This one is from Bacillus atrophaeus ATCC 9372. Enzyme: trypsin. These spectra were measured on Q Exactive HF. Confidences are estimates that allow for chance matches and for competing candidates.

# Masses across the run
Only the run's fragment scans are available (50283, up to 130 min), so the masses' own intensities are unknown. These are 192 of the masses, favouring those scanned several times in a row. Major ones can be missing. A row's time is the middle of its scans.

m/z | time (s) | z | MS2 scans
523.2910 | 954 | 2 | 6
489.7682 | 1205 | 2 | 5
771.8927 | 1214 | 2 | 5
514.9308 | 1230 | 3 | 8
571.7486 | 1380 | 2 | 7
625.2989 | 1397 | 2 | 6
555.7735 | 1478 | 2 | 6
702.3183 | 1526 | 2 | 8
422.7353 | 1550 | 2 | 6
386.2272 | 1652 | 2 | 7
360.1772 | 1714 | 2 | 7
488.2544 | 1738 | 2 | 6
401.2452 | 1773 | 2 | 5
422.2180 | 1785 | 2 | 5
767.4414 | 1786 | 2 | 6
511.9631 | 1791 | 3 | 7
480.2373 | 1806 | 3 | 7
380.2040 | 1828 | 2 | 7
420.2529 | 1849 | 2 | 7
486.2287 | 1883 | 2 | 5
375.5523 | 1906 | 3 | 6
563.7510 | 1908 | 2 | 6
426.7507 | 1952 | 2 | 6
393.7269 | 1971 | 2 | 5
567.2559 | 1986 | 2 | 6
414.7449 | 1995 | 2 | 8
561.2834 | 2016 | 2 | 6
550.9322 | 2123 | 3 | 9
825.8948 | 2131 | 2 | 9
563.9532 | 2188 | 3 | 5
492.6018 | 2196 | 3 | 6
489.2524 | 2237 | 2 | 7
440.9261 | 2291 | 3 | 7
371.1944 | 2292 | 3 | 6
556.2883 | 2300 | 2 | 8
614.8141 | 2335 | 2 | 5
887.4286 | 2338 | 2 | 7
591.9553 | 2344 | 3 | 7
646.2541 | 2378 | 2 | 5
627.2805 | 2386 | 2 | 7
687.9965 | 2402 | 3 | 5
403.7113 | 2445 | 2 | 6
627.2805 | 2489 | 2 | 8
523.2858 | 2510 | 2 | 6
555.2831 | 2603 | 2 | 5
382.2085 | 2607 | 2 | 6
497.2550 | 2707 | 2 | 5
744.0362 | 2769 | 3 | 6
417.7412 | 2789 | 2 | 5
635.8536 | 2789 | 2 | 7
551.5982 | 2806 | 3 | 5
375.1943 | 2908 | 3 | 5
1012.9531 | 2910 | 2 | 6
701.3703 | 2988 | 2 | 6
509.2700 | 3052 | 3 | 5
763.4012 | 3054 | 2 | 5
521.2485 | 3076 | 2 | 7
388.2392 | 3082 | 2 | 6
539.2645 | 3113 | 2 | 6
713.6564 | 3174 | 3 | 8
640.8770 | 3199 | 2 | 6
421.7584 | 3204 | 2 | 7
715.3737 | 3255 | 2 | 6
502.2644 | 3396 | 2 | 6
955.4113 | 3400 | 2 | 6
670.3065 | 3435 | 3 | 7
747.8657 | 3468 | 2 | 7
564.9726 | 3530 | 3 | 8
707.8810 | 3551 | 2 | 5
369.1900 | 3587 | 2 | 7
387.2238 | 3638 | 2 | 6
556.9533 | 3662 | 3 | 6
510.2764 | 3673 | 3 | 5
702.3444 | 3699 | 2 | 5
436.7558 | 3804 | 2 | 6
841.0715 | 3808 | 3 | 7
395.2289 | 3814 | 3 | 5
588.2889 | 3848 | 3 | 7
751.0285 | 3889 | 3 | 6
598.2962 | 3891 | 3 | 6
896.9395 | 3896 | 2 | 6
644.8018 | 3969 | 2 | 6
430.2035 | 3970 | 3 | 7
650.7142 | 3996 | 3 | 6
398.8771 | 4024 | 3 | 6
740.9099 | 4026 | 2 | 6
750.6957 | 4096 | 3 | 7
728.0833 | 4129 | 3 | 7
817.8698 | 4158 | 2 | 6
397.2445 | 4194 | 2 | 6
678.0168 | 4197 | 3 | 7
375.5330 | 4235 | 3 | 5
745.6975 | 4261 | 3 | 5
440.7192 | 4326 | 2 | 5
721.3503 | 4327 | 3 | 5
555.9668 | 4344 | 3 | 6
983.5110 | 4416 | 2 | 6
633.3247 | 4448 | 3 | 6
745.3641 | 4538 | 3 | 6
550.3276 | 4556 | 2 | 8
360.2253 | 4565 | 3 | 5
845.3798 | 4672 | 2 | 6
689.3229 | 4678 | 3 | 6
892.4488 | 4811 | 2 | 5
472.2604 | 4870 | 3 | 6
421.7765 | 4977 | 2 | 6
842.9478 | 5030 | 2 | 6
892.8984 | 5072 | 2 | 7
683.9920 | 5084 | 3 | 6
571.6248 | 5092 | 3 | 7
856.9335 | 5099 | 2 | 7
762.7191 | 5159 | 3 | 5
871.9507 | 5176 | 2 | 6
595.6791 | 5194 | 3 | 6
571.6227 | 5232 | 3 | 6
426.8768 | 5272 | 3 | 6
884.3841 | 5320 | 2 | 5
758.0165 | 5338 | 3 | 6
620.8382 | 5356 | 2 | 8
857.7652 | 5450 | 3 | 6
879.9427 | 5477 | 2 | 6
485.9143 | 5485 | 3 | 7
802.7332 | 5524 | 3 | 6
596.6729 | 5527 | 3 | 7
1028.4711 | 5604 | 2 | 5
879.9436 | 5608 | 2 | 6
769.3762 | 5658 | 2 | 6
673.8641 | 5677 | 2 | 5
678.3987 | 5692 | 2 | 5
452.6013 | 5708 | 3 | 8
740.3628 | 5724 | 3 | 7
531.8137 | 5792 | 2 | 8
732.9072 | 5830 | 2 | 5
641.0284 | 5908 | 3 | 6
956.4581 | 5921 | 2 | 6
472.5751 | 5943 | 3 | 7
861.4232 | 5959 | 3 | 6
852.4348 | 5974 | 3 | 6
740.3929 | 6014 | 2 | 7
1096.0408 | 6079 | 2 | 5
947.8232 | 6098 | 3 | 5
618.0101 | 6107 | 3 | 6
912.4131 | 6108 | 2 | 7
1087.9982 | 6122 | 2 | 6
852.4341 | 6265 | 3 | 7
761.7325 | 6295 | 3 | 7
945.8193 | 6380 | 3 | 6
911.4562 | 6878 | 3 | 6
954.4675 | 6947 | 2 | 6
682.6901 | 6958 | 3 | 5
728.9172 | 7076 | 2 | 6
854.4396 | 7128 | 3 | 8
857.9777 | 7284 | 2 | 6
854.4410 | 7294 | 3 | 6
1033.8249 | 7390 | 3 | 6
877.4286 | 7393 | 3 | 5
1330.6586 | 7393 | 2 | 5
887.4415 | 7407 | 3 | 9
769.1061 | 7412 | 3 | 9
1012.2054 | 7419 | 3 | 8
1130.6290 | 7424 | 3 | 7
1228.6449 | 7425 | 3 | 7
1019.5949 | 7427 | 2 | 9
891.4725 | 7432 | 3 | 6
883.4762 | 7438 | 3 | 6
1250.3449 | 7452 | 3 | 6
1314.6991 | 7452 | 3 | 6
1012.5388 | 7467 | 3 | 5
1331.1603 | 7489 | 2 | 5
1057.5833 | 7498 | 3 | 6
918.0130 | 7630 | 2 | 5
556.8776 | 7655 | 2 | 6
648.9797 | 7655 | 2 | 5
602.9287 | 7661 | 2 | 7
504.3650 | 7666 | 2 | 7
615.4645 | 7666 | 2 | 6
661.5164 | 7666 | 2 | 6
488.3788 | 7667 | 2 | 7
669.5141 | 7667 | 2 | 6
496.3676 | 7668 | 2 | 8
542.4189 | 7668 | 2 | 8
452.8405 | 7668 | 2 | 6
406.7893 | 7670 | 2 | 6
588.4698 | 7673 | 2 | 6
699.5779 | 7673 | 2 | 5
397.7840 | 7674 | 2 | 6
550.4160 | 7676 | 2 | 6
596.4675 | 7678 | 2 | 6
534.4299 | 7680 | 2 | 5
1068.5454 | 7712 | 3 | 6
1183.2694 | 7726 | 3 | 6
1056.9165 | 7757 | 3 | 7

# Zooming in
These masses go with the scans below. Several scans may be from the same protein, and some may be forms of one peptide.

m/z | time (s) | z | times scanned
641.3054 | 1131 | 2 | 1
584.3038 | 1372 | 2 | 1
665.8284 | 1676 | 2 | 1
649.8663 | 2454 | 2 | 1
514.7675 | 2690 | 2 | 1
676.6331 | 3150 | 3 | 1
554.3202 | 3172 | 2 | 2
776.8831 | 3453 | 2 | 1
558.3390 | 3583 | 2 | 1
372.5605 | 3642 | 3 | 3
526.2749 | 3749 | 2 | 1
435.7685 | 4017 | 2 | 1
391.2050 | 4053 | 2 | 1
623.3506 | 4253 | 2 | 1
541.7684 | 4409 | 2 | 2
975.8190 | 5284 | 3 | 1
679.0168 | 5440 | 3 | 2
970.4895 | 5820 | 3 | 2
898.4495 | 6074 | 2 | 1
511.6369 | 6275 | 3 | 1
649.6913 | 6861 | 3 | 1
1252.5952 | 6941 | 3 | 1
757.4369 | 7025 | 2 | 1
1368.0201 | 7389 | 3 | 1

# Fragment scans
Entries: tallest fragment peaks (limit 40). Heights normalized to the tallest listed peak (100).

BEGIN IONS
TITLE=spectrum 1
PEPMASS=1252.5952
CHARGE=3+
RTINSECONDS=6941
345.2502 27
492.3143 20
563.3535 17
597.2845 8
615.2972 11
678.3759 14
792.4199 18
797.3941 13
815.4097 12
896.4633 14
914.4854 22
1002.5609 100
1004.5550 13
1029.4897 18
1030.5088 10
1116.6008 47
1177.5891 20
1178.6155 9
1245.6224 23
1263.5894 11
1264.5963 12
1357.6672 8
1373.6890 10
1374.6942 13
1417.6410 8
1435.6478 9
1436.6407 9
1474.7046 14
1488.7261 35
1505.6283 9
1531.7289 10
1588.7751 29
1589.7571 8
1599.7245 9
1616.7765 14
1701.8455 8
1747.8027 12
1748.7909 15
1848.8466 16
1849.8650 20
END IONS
Ranking:
- EKELDSLVDSFGDSGQSLTMQDQENPLNDAFVVK, very high
Protein: Cell division protein FtsX (BATR1942_15515, A0ABN3ZID1)
Fragment assignments:
1002.5609 → y9
1116.6008 → y10
1488.7261 → y13
345.2502 → y3
1245.6224 → b11-H2O
914.4854 → b8
1849.8650 → y16 13C
492.3143 → y4
792.4199 → y7
1029.4897 → b9
563.3535 → y5
1848.8466 → y16
1616.7765 → y14
678.3759 → y6
896.4633 → b8-H2O
797.3941 → b7-H2O
1374.6942 → y12 13C
1747.8027 → y15
815.4097 → b7
1264.5963 → b11 13C
615.2972 → b5
1263.5894 → b11
1373.6890 → y12
1599.7245 → y14-NH3
1436.6407 → b13 13C
1435.6478 → b13
1505.6283 → b14-NH3
597.2845 → b5-H2O
1417.6410 → b13-H2O

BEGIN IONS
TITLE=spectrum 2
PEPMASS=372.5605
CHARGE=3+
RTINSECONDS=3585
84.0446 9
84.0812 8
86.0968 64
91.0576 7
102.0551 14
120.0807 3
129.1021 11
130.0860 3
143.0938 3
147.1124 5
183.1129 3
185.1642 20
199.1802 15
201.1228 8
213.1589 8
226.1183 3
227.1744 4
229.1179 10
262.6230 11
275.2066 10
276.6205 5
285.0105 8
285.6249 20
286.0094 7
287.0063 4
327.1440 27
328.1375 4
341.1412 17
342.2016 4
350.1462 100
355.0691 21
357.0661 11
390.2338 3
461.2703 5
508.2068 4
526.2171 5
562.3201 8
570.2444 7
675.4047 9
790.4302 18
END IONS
Ranking:
- VLIDLTADKK, very high
Protein: Cell division protein FtsX (BATR1942_15515, A0ABN3ZID1)
Fragment assignments:
86.0968 → imm(L/I)
185.1642 → a2
790.4302 → y7
129.1021 → y1-H2O
275.2066 → y2
675.4047 → y6
213.1589 → b2
562.3201 → y5
84.0812 → imm(K-NH3)
147.1124 → y1
461.2703 → y4
342.2016 → internal-LID
130.0860 → y1-NH3
390.2338 → y3

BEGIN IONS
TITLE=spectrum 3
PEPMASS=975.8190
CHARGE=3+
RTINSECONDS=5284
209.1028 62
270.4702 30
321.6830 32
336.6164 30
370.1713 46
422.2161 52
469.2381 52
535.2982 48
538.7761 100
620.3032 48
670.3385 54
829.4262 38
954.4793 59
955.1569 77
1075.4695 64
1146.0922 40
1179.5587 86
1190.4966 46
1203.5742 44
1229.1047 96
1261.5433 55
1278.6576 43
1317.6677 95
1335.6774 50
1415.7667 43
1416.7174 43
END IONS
Ranking:
- TPGNVVALRPM[Oxidation]KDGVIADYETTATMMK, high
Protein: Cell shape-determining protein MreB (mreB, A0ABN3ZG78)
Fragment assignments:
1229.1047 → y22(2+)
1179.5587 → y21(2+)
1075.4695 → y9
954.4793 → parent-CH4SO(3+)
1261.5433 → y11
469.2381 → b5
1335.6774 → y24(2+)
1190.4966 → y10
370.1713 → b4
1278.6576 → y23(2+)

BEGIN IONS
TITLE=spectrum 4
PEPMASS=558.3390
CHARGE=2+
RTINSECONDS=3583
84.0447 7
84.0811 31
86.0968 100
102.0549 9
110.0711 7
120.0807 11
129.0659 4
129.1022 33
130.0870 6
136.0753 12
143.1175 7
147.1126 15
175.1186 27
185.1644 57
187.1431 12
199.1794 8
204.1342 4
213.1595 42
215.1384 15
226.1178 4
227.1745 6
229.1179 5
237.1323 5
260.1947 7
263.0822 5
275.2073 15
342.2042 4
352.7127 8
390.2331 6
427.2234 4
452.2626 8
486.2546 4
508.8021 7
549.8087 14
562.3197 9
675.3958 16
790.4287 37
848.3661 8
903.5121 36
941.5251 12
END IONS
The same neutral mass as scan 2, at another charge and at about the same time. Shared peaks include that scan's b2, y1, y2, y3, y5, y6 and y7.
Ranking:
- VLIDLTADKK, very high
Protein: Cell division protein FtsX (BATR1942_15515, A0ABN3ZID1)
Fragment assignments:
86.0968 → imm(L/I)
185.1644 → a2
213.1595 → b2
790.4287 → y7
903.5121 → y8
129.1022 → y1-H2O
84.0811 → imm(K-NH3)
675.3958 → y6
275.2073 → y2
215.1384 → internal-LT
147.1126 → y1
187.1431 → internal-LT-CO
562.3197 → y5
199.1794 → internal-LI-CO
452.2626 → y8(2+)
508.8021 → y9(2+)
390.2331 → y3
130.0870 → y1-NH3
227.1745 → internal-LI
229.1179 → internal-ID
342.2042 → internal-LID

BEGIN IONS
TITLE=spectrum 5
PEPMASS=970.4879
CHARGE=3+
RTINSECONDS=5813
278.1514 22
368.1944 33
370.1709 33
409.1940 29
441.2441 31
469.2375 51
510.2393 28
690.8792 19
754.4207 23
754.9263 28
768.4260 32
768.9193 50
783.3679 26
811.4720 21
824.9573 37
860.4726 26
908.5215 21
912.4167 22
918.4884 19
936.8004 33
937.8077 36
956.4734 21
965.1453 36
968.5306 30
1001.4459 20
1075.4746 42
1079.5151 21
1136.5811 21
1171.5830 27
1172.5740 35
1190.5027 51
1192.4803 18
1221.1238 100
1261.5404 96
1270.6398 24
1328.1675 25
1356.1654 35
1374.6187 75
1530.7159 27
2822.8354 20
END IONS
Compared with scan 3, the neutral mass is about 15.99 Da lighter. Recurring here: scan 3's b4, b5, y9, y10 and y11. Shifted by that mass, divided by the ion's charge: that scan's y21(2+) to 1171.5830, y22(2+) to 1221.1238, y23(2+) to 1270.6398.
Ranking:
- TPGNVVALRPMKDGVIADYETTATMMK, very high
Protein: Cell shape-determining protein MreB (mreB, A0ABN3ZG78)
Fragment assignments:
1221.1238 → y22(2+)
1261.5404 → y11
1374.6187 → y12
469.2375 → b5
1190.5027 → y10
1075.4746 → y9
824.9573 → b16(2+)
1356.1654 → y25(2+)
936.8004 → y26(3+)
370.1709 → b4
768.4260 → b15(2+)
441.2441 → a5
409.1940 → y3
510.2393 → y4
1171.5830 → y21(2+)
1530.7159 → y14
783.3679 → y7
860.4726 → b17(2+)
1270.6398 → y23(2+)
278.1514 → y2
912.4167 → y8
908.5215 → b9
1079.5151 → y19(2+)

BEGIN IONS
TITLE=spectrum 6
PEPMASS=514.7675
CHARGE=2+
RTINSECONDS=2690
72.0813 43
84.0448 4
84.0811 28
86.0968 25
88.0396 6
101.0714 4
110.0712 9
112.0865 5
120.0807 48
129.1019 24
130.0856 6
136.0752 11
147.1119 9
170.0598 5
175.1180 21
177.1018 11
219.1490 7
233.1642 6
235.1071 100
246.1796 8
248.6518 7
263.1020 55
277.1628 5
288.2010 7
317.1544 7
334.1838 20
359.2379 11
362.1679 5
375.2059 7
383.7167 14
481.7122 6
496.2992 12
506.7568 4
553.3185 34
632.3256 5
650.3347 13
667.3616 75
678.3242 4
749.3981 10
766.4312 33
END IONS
Ranking:
- DFVNGHALR, very high
Protein: YuaB (BATR1942_13355, A0ABM5M073)
Fragment assignments:
235.1071 → a2
667.3616 → y6
263.1020 → b2
120.0807 → imm(F)
72.0813 → imm(V)
553.3185 → y5
766.4312 → y7
86.0968 → imm(L/I)
175.1180 → y1
334.1838 → y6(2+)
383.7167 → y7(2+)
650.3347 → y6-NH3
496.2992 → y4
359.2379 → y3
749.3981 → y7-NH3
110.0712 → imm(H)
375.2059 → y7-NH3(2+)
248.6518 → y4(2+)
288.2010 → y2
88.0396 → a1
277.1628 → y5(2+)
112.0865 → imm(R-NH3)
362.1679 → b3

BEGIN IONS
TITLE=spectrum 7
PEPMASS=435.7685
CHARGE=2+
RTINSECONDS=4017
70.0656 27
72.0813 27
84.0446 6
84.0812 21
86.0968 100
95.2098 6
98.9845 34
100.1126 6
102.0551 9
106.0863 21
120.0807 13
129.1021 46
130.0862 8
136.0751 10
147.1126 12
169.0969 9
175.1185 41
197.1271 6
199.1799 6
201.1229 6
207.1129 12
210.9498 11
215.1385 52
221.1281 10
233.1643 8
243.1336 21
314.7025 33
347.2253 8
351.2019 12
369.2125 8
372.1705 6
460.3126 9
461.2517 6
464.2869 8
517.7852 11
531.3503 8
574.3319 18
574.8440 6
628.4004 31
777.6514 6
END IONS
Ranking:
- LEPALSLK, very high
Protein: Alanine racemase (BATR1942_08640, A0ABM5LXP4)
Fragment assignments:
86.0968 → imm(L/I)
215.1385 → a2
129.1021 → y1-H2O
314.7025 → y6(2+)
628.4004 → y6
70.0656 → imm(P)
84.0812 → imm(K-NH3)
243.1336 → b2
147.1126 → y1
460.3126 → y4
102.0551 → imm(E)
169.0969 → internal-PA
531.3503 → y5
347.2253 → y3
369.2125 → internal-PALS
130.0862 → y1-NH3
201.1229 → internal-LS
84.0446 → imm(E-H2O)

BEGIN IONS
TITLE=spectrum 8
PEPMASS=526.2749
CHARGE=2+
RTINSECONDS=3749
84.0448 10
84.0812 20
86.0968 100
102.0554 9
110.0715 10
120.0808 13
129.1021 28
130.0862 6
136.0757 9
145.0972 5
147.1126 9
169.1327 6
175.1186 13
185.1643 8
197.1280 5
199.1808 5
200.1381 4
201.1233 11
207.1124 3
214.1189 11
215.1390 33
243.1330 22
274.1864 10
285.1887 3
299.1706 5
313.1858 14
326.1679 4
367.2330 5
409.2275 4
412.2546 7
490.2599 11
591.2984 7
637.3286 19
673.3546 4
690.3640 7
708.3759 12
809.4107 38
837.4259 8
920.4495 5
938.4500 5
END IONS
Ranking:
- LETAFSEVR, very high
Protein: 1-phosphofructokinase (BATR1942_04960, A0ABM5LVM1)
Fragment assignments:
86.0968 → imm(L/I)
809.4107 → y7
215.1390 → a2
243.1330 → b2
637.3286 → y5
175.1186 → y1
120.0808 → imm(F)
490.2599 → y4
84.0448 → imm(E-H2O)
274.1864 → y2
102.0554 → imm(E)
920.4495 → y8-H2O
938.4500 → y8
326.1679 → b3-H2O

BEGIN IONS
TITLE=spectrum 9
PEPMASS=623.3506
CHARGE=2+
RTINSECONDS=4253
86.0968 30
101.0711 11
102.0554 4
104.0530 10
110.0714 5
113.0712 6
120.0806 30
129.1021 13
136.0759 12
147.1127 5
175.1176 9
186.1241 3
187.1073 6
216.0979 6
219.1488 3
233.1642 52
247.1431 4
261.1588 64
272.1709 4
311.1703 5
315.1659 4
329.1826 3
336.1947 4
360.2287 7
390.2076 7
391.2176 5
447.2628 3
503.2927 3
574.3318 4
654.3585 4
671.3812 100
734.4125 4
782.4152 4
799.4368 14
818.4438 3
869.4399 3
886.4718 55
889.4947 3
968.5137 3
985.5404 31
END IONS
Ranking:
- LFVSQPALSQR, very high
Protein: LysR family transcriptional regulator (BATR1942_04835, A0ABM5LVN8)
Fragment assignments:
671.3812 → y6
261.1588 → b2
886.4718 → y8
233.1642 → a2
985.5404 → y9
86.0968 → imm(L/I)
120.0806 → imm(F)
799.4368 → y7
101.0711 → imm(Q)
175.1176 → y1
360.2287 → b3
390.2076 → y3
216.0979 → internal-SQ
187.1073 → internal-VS
311.1703 → internal-LSQ-H2O
391.2176 → y7-H2O(2+)
782.4152 → y7-NH3
336.1947 → y6(2+)
574.3318 → y5
247.1431 → internal-FV
315.1659 → internal-VSQ
654.3585 → b6-H2O
869.4399 → y8-NH3
219.1488 → internal-FV-CO
447.2628 → b4
329.1826 → internal-LSQ
968.5137 → y9-NH3
503.2927 → y4

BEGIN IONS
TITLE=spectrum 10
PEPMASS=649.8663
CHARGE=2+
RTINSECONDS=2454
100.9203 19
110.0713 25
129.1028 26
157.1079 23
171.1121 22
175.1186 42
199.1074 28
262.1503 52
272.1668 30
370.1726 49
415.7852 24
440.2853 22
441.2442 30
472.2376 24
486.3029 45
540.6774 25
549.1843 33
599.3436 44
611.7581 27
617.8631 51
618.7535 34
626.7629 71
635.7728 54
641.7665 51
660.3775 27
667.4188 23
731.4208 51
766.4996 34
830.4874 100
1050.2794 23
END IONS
Ranking:
- TPGNVVALRPM[Oxidation]K, very high
Protein: Cell shape-determining protein MreB (mreB, A0ABN3ZG78)
Fragment assignments:
830.4874 → y7
617.8631 → parent-CH4SO(2+)
731.4208 → y6
370.1726 → b4
599.3436 → y11(2+)
199.1074 → b2
660.3775 → y5
129.1028 → y1-H2O
667.4188 → y6-CH4SO
171.1121 → a2

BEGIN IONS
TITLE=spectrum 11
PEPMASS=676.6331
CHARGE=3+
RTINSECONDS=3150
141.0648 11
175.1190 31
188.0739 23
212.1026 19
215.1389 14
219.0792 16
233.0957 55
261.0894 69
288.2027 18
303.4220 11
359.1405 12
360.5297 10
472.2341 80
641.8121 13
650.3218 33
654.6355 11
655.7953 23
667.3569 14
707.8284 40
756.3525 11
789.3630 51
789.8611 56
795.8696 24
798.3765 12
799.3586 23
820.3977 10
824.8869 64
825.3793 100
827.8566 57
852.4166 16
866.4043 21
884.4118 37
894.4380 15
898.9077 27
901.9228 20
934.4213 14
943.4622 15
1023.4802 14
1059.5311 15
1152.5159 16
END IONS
Ranking:
- MEIGSAESAEESDKM[Oxidation]EIR, very high
Protein: Cell shape-determining protein MreB (mreB, A0ABN3ZG78)
Fragment assignments:
261.0894 → b2
827.8566 → y15(2+)
233.0957 → a2
884.4118 → y16(2+)
175.1190 → y1
795.8696 → y15-CH4SO(2+)
799.3586 → y14(2+)
655.7953 → y11(2+)
288.2027 → y2
1152.5159 → y9
894.4380 → y7
1023.4802 → y8

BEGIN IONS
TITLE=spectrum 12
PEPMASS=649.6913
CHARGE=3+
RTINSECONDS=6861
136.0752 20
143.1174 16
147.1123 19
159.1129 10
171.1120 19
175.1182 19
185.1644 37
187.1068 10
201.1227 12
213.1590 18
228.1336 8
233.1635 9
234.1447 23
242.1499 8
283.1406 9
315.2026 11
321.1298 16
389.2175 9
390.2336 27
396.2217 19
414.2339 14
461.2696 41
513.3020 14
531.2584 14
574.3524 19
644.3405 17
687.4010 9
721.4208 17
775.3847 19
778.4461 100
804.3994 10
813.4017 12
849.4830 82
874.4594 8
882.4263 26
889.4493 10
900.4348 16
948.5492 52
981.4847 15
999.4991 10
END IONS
Ranking:
- LVNSVGAGDSVVAGFLAGVSK, very high
Protein: 1-phosphofructokinase (BATR1942_04960, A0ABM5LVM1)
Fragment assignments:
778.4461 → y8
849.4830 → y9
948.5492 → y10
461.2696 → y5
185.1644 → a2
390.2336 → y4
882.4263 → b10-H2O
234.1447 → y2
171.1120 → internal-VA
147.1123 → y1
574.3524 → y6
396.2217 → b4-H2O
213.1590 → b2
721.4208 → y7
143.1174 → internal-VA-CO
900.4348 → b10
513.3020 → b5
414.2339 → b4
813.4017 → b9
315.2026 → y3-H2O
187.1068 → y4-NH3(2+)
999.4991 → b11
389.2175 → internal-AGFL
242.1499 → internal-LAG
228.1336 → internal-VGA

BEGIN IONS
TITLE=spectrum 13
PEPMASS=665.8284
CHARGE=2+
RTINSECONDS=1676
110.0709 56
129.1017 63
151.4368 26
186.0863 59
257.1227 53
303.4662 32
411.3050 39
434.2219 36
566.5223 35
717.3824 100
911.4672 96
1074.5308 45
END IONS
Ranking:
- ANAYGHGSVEVAR, high
Protein: Alanine racemase (BATR1942_08640, A0ABM5LXP4)
Fragment assignments:
717.3824 → y7
911.4672 → y9
186.0863 → b2
110.0709 → imm(H)
257.1227 → b3
1074.5308 → y10

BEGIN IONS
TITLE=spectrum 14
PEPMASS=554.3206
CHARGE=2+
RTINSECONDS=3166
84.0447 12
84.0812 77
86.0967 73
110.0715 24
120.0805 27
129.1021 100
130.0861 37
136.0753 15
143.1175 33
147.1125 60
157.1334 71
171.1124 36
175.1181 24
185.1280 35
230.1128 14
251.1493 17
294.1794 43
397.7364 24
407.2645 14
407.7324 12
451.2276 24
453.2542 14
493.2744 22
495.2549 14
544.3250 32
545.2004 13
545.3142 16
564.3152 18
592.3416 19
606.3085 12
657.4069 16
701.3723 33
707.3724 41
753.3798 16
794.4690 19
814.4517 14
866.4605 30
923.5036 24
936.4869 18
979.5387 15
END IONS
Ranking:
- ALEHIHLFK, very high
Protein: Cell shape-determining protein MreB (mreB, A0ABN3ZG78)
Fragment assignments:
129.1021 → y1-H2O
84.0812 → imm(K-NH3)
86.0967 → imm(L/I)
157.1334 → a2
147.1125 → y1
294.1794 → y2
130.0861 → y1-NH3
185.1280 → b2
701.3723 → b6
544.3250 → y4
120.0805 → imm(F)
923.5036 → y7
110.0715 → imm(H)
397.7364 → y6(2+)
451.2276 → b4
493.2744 → internal-LEHI
794.4690 → y6
564.3152 → b5
251.1493 → internal-HI
657.4069 → y5
545.3142 → parent-H2O(2+)
407.2645 → y3
814.4517 → b7
453.2542 → y7-H2O(2+)
84.0447 → imm(E-H2O)
407.7324 → b7(2+)

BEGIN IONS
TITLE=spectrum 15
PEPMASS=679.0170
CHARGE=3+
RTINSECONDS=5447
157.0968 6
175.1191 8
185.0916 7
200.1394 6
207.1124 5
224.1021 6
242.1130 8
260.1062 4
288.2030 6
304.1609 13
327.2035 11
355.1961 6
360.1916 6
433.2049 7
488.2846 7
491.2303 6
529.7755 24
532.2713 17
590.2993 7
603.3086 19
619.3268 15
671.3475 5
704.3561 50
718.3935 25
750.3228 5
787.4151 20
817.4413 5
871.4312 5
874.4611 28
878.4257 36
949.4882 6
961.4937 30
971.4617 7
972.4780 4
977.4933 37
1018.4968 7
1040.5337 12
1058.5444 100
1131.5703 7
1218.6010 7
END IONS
Ranking:
- KPYVMVC[Carbamidomethyl]VPSGITAVEER, very high
Protein: Cell shape-determining protein MreB (mreB, A0ABN3ZG78)
Fragment assignments:
1058.5444 → y10
704.3561 → y6
977.4933 → b8
878.4257 → b7
961.4937 → y9
874.4611 → y8
718.3935 → b6
529.7755 → y10(2+)
603.3086 → y5
532.2713 → y4
619.3268 → b5
304.1609 → y2
1040.5337 → y10-H2O
175.1191 → y1
242.1130 → internal-PSG
1218.6010 → b11
185.0916 → internal-PS
590.2993 → internal-PYVMV
433.2049 → y3
488.2846 → b4
360.1916 → internal-PYV
355.1961 → internal-PSGI
491.2303 → internal-PYVM
224.1021 → internal-PSG-H2O
157.0968 → internal-PS-CO
817.4413 → y7
260.1062 → internal-VC[Carbamidomethyl]

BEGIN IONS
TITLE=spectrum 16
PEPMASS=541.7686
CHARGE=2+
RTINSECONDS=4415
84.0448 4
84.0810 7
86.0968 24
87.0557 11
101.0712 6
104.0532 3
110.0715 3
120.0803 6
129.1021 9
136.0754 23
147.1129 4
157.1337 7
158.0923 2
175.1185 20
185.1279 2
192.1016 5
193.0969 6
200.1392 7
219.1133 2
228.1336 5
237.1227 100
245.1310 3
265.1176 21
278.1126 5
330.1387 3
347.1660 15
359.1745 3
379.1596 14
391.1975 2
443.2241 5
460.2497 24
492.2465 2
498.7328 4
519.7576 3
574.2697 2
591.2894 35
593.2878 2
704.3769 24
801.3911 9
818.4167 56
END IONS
Ranking:
- TYNLMIGDR, very high
Protein: Cell shape-determining protein MreB (mreB, A0ABN3ZG78)
Fragment assignments:
237.1227 → a2
818.4167 → y7
591.2894 → y5
86.0968 → imm(L/I)
460.2497 → y4
704.3769 → y6
136.0754 → imm(Y)
265.1176 → b2
175.1185 → y1
347.1660 → y3
379.1596 → b3
87.0557 → imm(N)
801.3911 → y7-NH3
200.1392 → internal-NL-CO
443.2241 → y4-NH3
228.1336 → internal-NL
278.1126 → internal-YN
104.0532 → imm(M)
359.1745 → internal-NLM
330.1387 → y3-NH3
245.1310 → internal-LM
391.1975 → internal-YNL
158.0923 → y1-NH3
492.2465 → b4
574.2697 → y5-NH3

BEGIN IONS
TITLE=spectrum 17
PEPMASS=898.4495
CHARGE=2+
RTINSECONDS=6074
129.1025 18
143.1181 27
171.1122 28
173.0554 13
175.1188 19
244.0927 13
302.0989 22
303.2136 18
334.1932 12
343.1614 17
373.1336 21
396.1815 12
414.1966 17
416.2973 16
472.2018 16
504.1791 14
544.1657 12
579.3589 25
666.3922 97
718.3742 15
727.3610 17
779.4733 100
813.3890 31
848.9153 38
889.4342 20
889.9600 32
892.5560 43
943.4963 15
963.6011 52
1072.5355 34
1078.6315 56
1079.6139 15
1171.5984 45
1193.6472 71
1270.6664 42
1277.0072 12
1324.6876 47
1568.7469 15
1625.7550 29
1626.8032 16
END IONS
Ranking:
- VAGDEMDDAIISYIRK, very high
Protein: Cell shape-determining protein MreB (mreB, A0ABN3ZG78)
Fragment assignments:
779.4733 → y6
666.3922 → y5
1193.6472 → y10
1078.6315 → y9
963.6011 → y8
1324.6876 → y11
892.5560 → y7
848.9153 → y15(2+)
813.3890 → y14(2+)
1625.7550 → y14
171.1122 → b2
143.1181 → a2
579.3589 → y4
302.0989 → internal-GDE
373.1336 → internal-AGDE
889.4342 → parent-H2O(2+)
303.2136 → y2
129.1025 → y1-H2O
343.1614 → b4
727.3610 → y12(2+)
472.2018 → b5
416.2973 → y3
718.3742 → y12-H2O(2+)
1568.7469 → y13
244.0927 → internal-AGD
173.0554 → internal-GD
Further peaks fit a co-eluting peptide: QGVEIVVESTGFFTKR (2+), giving y1 175.1188, b4 414.1966, y8 943.4963, y9 1072.5355, y10 1171.5984, y11 1270.6664

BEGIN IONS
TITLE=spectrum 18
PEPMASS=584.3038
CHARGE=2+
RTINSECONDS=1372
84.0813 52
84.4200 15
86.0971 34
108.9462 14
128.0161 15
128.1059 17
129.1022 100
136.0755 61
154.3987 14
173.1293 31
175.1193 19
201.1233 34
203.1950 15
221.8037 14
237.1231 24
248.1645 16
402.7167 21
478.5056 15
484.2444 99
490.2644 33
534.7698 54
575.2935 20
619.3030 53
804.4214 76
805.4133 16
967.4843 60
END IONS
Ranking:
- VTYGKEEVSR, very high
Protein: Cell division protein FtsX (BATR1942_15515, A0ABN3ZID1)
Fragment assignments:
484.2444 → y8(2+)
804.4214 → y7
136.0755 → imm(Y)
967.4843 → y8
534.7698 → y9(2+)
619.3030 → y5
84.0813 → imm(K-NH3)
201.1233 → b2
490.2644 → y4
173.1293 → a2
402.7167 → y7(2+)
575.2935 → parent-H2O(2+)
175.1193 → y1

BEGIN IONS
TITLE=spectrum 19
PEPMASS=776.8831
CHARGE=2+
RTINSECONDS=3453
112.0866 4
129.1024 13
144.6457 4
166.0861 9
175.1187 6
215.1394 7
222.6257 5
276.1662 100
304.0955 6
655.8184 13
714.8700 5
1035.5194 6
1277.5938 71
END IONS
Ranking:
- LETAFSEVREDTR, high
Protein: 1-phosphofructokinase (BATR1942_04960, A0ABM5LVM1)
Fragment assignments:
276.1662 → y2
1277.5938 → b11
655.8184 → y11(2+)
215.1394 → a2
175.1187 → y1
112.0866 → imm(R-NH3)

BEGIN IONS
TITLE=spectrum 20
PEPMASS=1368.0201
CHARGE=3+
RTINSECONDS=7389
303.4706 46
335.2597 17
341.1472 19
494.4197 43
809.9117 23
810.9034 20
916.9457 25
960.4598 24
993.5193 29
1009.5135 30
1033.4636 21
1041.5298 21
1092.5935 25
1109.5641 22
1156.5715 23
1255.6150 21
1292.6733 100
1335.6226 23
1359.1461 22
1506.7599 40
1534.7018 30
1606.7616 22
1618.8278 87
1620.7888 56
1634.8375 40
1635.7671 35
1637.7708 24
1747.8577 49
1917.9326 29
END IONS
Ranking: unknown

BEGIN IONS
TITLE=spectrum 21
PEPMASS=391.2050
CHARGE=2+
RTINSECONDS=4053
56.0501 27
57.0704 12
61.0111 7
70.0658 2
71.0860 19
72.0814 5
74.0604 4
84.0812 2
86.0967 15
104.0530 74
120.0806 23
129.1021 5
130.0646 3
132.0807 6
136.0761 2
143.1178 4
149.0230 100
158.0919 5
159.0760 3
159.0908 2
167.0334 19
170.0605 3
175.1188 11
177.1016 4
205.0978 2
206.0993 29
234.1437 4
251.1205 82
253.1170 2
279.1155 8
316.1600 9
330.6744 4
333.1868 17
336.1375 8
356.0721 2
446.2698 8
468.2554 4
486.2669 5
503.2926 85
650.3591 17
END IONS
Ranking:
- MFGIGTR, very high
Protein: Cell shape-determining protein MreB (mreB, A0ABN3ZG78)
Fragment assignments:
503.2926 → y5
251.1205 → a2
104.0530 → imm(M)
120.0806 → imm(F)
333.1868 → y3
650.3591 → y6
86.0967 → imm(L/I)
175.1188 → y1
316.1600 → y3-NH3
446.2698 → y4
279.1155 → b2
336.1375 → b3
158.0919 → y1-NH3
486.2669 → y5-NH3
177.1016 → internal-FG-CO
74.0604 → imm(T)
159.0760 → internal-GT
205.0978 → internal-FG

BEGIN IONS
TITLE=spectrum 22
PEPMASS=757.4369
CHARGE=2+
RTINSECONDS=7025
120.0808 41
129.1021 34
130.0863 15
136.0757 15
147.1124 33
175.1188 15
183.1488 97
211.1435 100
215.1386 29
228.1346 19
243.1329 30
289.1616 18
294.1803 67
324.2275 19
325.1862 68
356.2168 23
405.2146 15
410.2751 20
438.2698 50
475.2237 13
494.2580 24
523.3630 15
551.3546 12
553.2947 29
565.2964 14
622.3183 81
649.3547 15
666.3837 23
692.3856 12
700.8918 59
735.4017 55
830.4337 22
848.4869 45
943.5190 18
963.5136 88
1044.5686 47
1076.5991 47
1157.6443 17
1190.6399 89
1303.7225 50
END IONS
Ranking:
- LPLNLDLLGAAEFK, very high
Protein: YuaB (BATR1942_13355, A0ABM5M073)
Fragment assignments:
211.1435 → b2
183.1488 → a2
1190.6399 → y11
963.5136 → y9
622.3183 → y6
325.1862 → internal-PLN
294.1803 → y2
700.8918 → y13(2+)
735.4017 → y7
438.2698 → b4
1303.7225 → y12
1076.5991 → y10
848.4869 → y8
120.0808 → imm(F)
129.1021 → y1-H2O
147.1124 → y1
553.2947 → internal-PLNLD
494.2580 → y4
666.3837 → b6
410.2751 → a4
324.2275 → b3
228.1346 → internal-LN
405.2146 → y3-H2O
649.3547 → b6-NH3
130.0863 → y1-NH3
523.3630 → a5
565.2964 → y5
551.3546 → b5

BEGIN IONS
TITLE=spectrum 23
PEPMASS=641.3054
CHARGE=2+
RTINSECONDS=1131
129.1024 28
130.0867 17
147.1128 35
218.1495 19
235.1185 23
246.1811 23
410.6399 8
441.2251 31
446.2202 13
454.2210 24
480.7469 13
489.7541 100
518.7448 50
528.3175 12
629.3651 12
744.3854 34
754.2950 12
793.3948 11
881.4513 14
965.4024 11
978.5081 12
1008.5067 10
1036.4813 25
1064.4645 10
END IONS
Ranking:
- TSDPHDTPNVAK, very high
Protein: Cell division protein FtsX (BATR1942_15515, A0ABN3ZID1)
Fragment assignments:
489.7541 → y9(2+)
147.1128 → y1
744.3854 → y7
441.2251 → y8(2+)
129.1024 → y1-H2O
235.1185 → internal-PH
218.1495 → y2
130.0867 → y1-NH3
881.4513 → y8
480.7469 → y9-H2O(2+)
754.2950 → b7
528.3175 → y5
978.5081 → y9
629.3651 → y6
965.4024 → b9
1064.4645 → b10

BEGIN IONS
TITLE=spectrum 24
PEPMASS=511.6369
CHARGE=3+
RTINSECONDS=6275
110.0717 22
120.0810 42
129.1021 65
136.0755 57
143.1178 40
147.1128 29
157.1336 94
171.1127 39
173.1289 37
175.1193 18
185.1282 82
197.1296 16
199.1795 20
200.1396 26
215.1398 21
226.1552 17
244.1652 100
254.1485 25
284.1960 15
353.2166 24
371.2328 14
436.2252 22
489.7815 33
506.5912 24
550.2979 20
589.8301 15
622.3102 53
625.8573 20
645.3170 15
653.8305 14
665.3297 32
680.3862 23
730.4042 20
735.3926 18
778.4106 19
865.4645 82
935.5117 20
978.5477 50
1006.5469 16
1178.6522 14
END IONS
Ranking:
- LAVASIIGQHWLPK, very high
Protein: LysR family transcriptional regulator (BATR1942_04835, A0ABM5LVN8)
Fragment assignments:
244.1652 → y2
157.1336 → a2
185.1282 → b2
865.4645 → y7
129.1021 → y1-H2O
978.5477 → y8
143.1178 → internal-AV-CO
171.1127 → internal-AV
489.7815 → y8(2+)
147.1128 → y1
680.3862 → y5
110.0717 → imm(H)
226.1552 → y2-H2O
284.1960 → b3
589.8301 → y10(2+)
1178.6522 → y10

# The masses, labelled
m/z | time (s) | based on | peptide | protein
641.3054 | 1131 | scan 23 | TSDPHDTPNVAK | Cell division protein FtsX (A0ABN3ZID1)
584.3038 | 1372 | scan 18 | VTYGKEEVSR | Cell division protein FtsX (A0ABN3ZID1)
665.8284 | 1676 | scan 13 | ANAYGHGSVEVAR | Alanine racemase (A0ABM5LXP4)
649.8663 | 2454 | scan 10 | TPGNVVALRPM[Oxidation]K | mreB
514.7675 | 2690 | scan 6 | DFVNGHALR | YuaB (A0ABM5M073)
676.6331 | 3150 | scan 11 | MEIGSAESAEESDKM[Oxidation]EIR | mreB
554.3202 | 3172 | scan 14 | ALEHIHLFK | mreB
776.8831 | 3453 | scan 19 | LETAFSEVREDTR | 1-phosphofructokinase (A0ABM5LVM1)
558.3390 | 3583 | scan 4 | VLIDLTADKK | Cell division protein FtsX (A0ABN3ZID1)
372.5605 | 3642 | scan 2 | VLIDLTADKK | Cell division protein FtsX (A0ABN3ZID1)
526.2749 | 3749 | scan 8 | LETAFSEVR | 1-phosphofructokinase (A0ABM5LVM1)
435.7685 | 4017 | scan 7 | LEPALSLK | Alanine racemase (A0ABM5LXP4)
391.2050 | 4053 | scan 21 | MFGIGTR | mreB
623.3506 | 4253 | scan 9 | LFVSQPALSQR | LysR family transcriptional regulator (A0ABM5LVN8)
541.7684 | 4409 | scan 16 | TYNLMIGDR | mreB
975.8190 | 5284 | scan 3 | TPGNVVALRPM[Oxidation]KDGVIADYETTATMMK | mreB
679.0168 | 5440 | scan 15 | KPYVMVC[Carbamidomethyl]VPSGITAVEER | mreB
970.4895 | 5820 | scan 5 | TPGNVVALRPMKDGVIADYETTATMMK | mreB
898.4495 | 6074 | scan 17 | VAGDEMDDAIISYIRK | mreB
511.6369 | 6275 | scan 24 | LAVASIIGQHWLPK | LysR family transcriptional regulator (A0ABM5LVN8)
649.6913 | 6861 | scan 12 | LVNSVGAGDSVVAGFLAGVSK | 1-phosphofructokinase (A0ABM5LVM1)
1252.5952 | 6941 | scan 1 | EKELDSLVDSFGDSGQSLTMQDQENPLNDAFVVK | Cell division protein FtsX (A0ABN3ZID1)
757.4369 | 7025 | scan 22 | LPLNLDLLGAAEFK | YuaB (A0ABM5M073)
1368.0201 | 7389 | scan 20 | unknown | -

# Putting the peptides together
- Scans 1, 2, 4, 18 and 23: 4 peptides of Cell division protein FtsX (BATR1942_15515, A0ABN3ZID1). These scans cover residues 62-71, 95-140 and 151-160 of its 296 residues.
- Scans 3, 5, 10, 11, 14, 15, 16, 17 and 21: 8 peptides of Cell shape-determining protein MreB (mreB, A0ABN3ZG78). These scans cover residues 1-7, 58-84, 100-117, 182-206, 213-230 and 325-333 of its 337 residues.
- Scans 6 and 22: 2 peptides of YuaB (BATR1942_13355, A0ABM5M073). These scans cover residues 94-102 and 115-128 of its 179 residues.
- Scans 7 and 13: 2 peptides of Alanine racemase (BATR1942_08640, A0ABM5LXP4). These scans cover residues 40-52 and 247-254 of its 393 residues.
- Scans 8, 12 and 19: 3 peptides of 1-phosphofructokinase (BATR1942_04960, A0ABM5LVM1). These scans cover residues 76-88 and 241-261 of its 303 residues.
- Scans 9 and 24: 2 peptides of LysR family transcriptional regulator (BATR1942_04835, A0ABM5LVN8). These scans cover residues 25-35 and 95-108 of its 293 residues.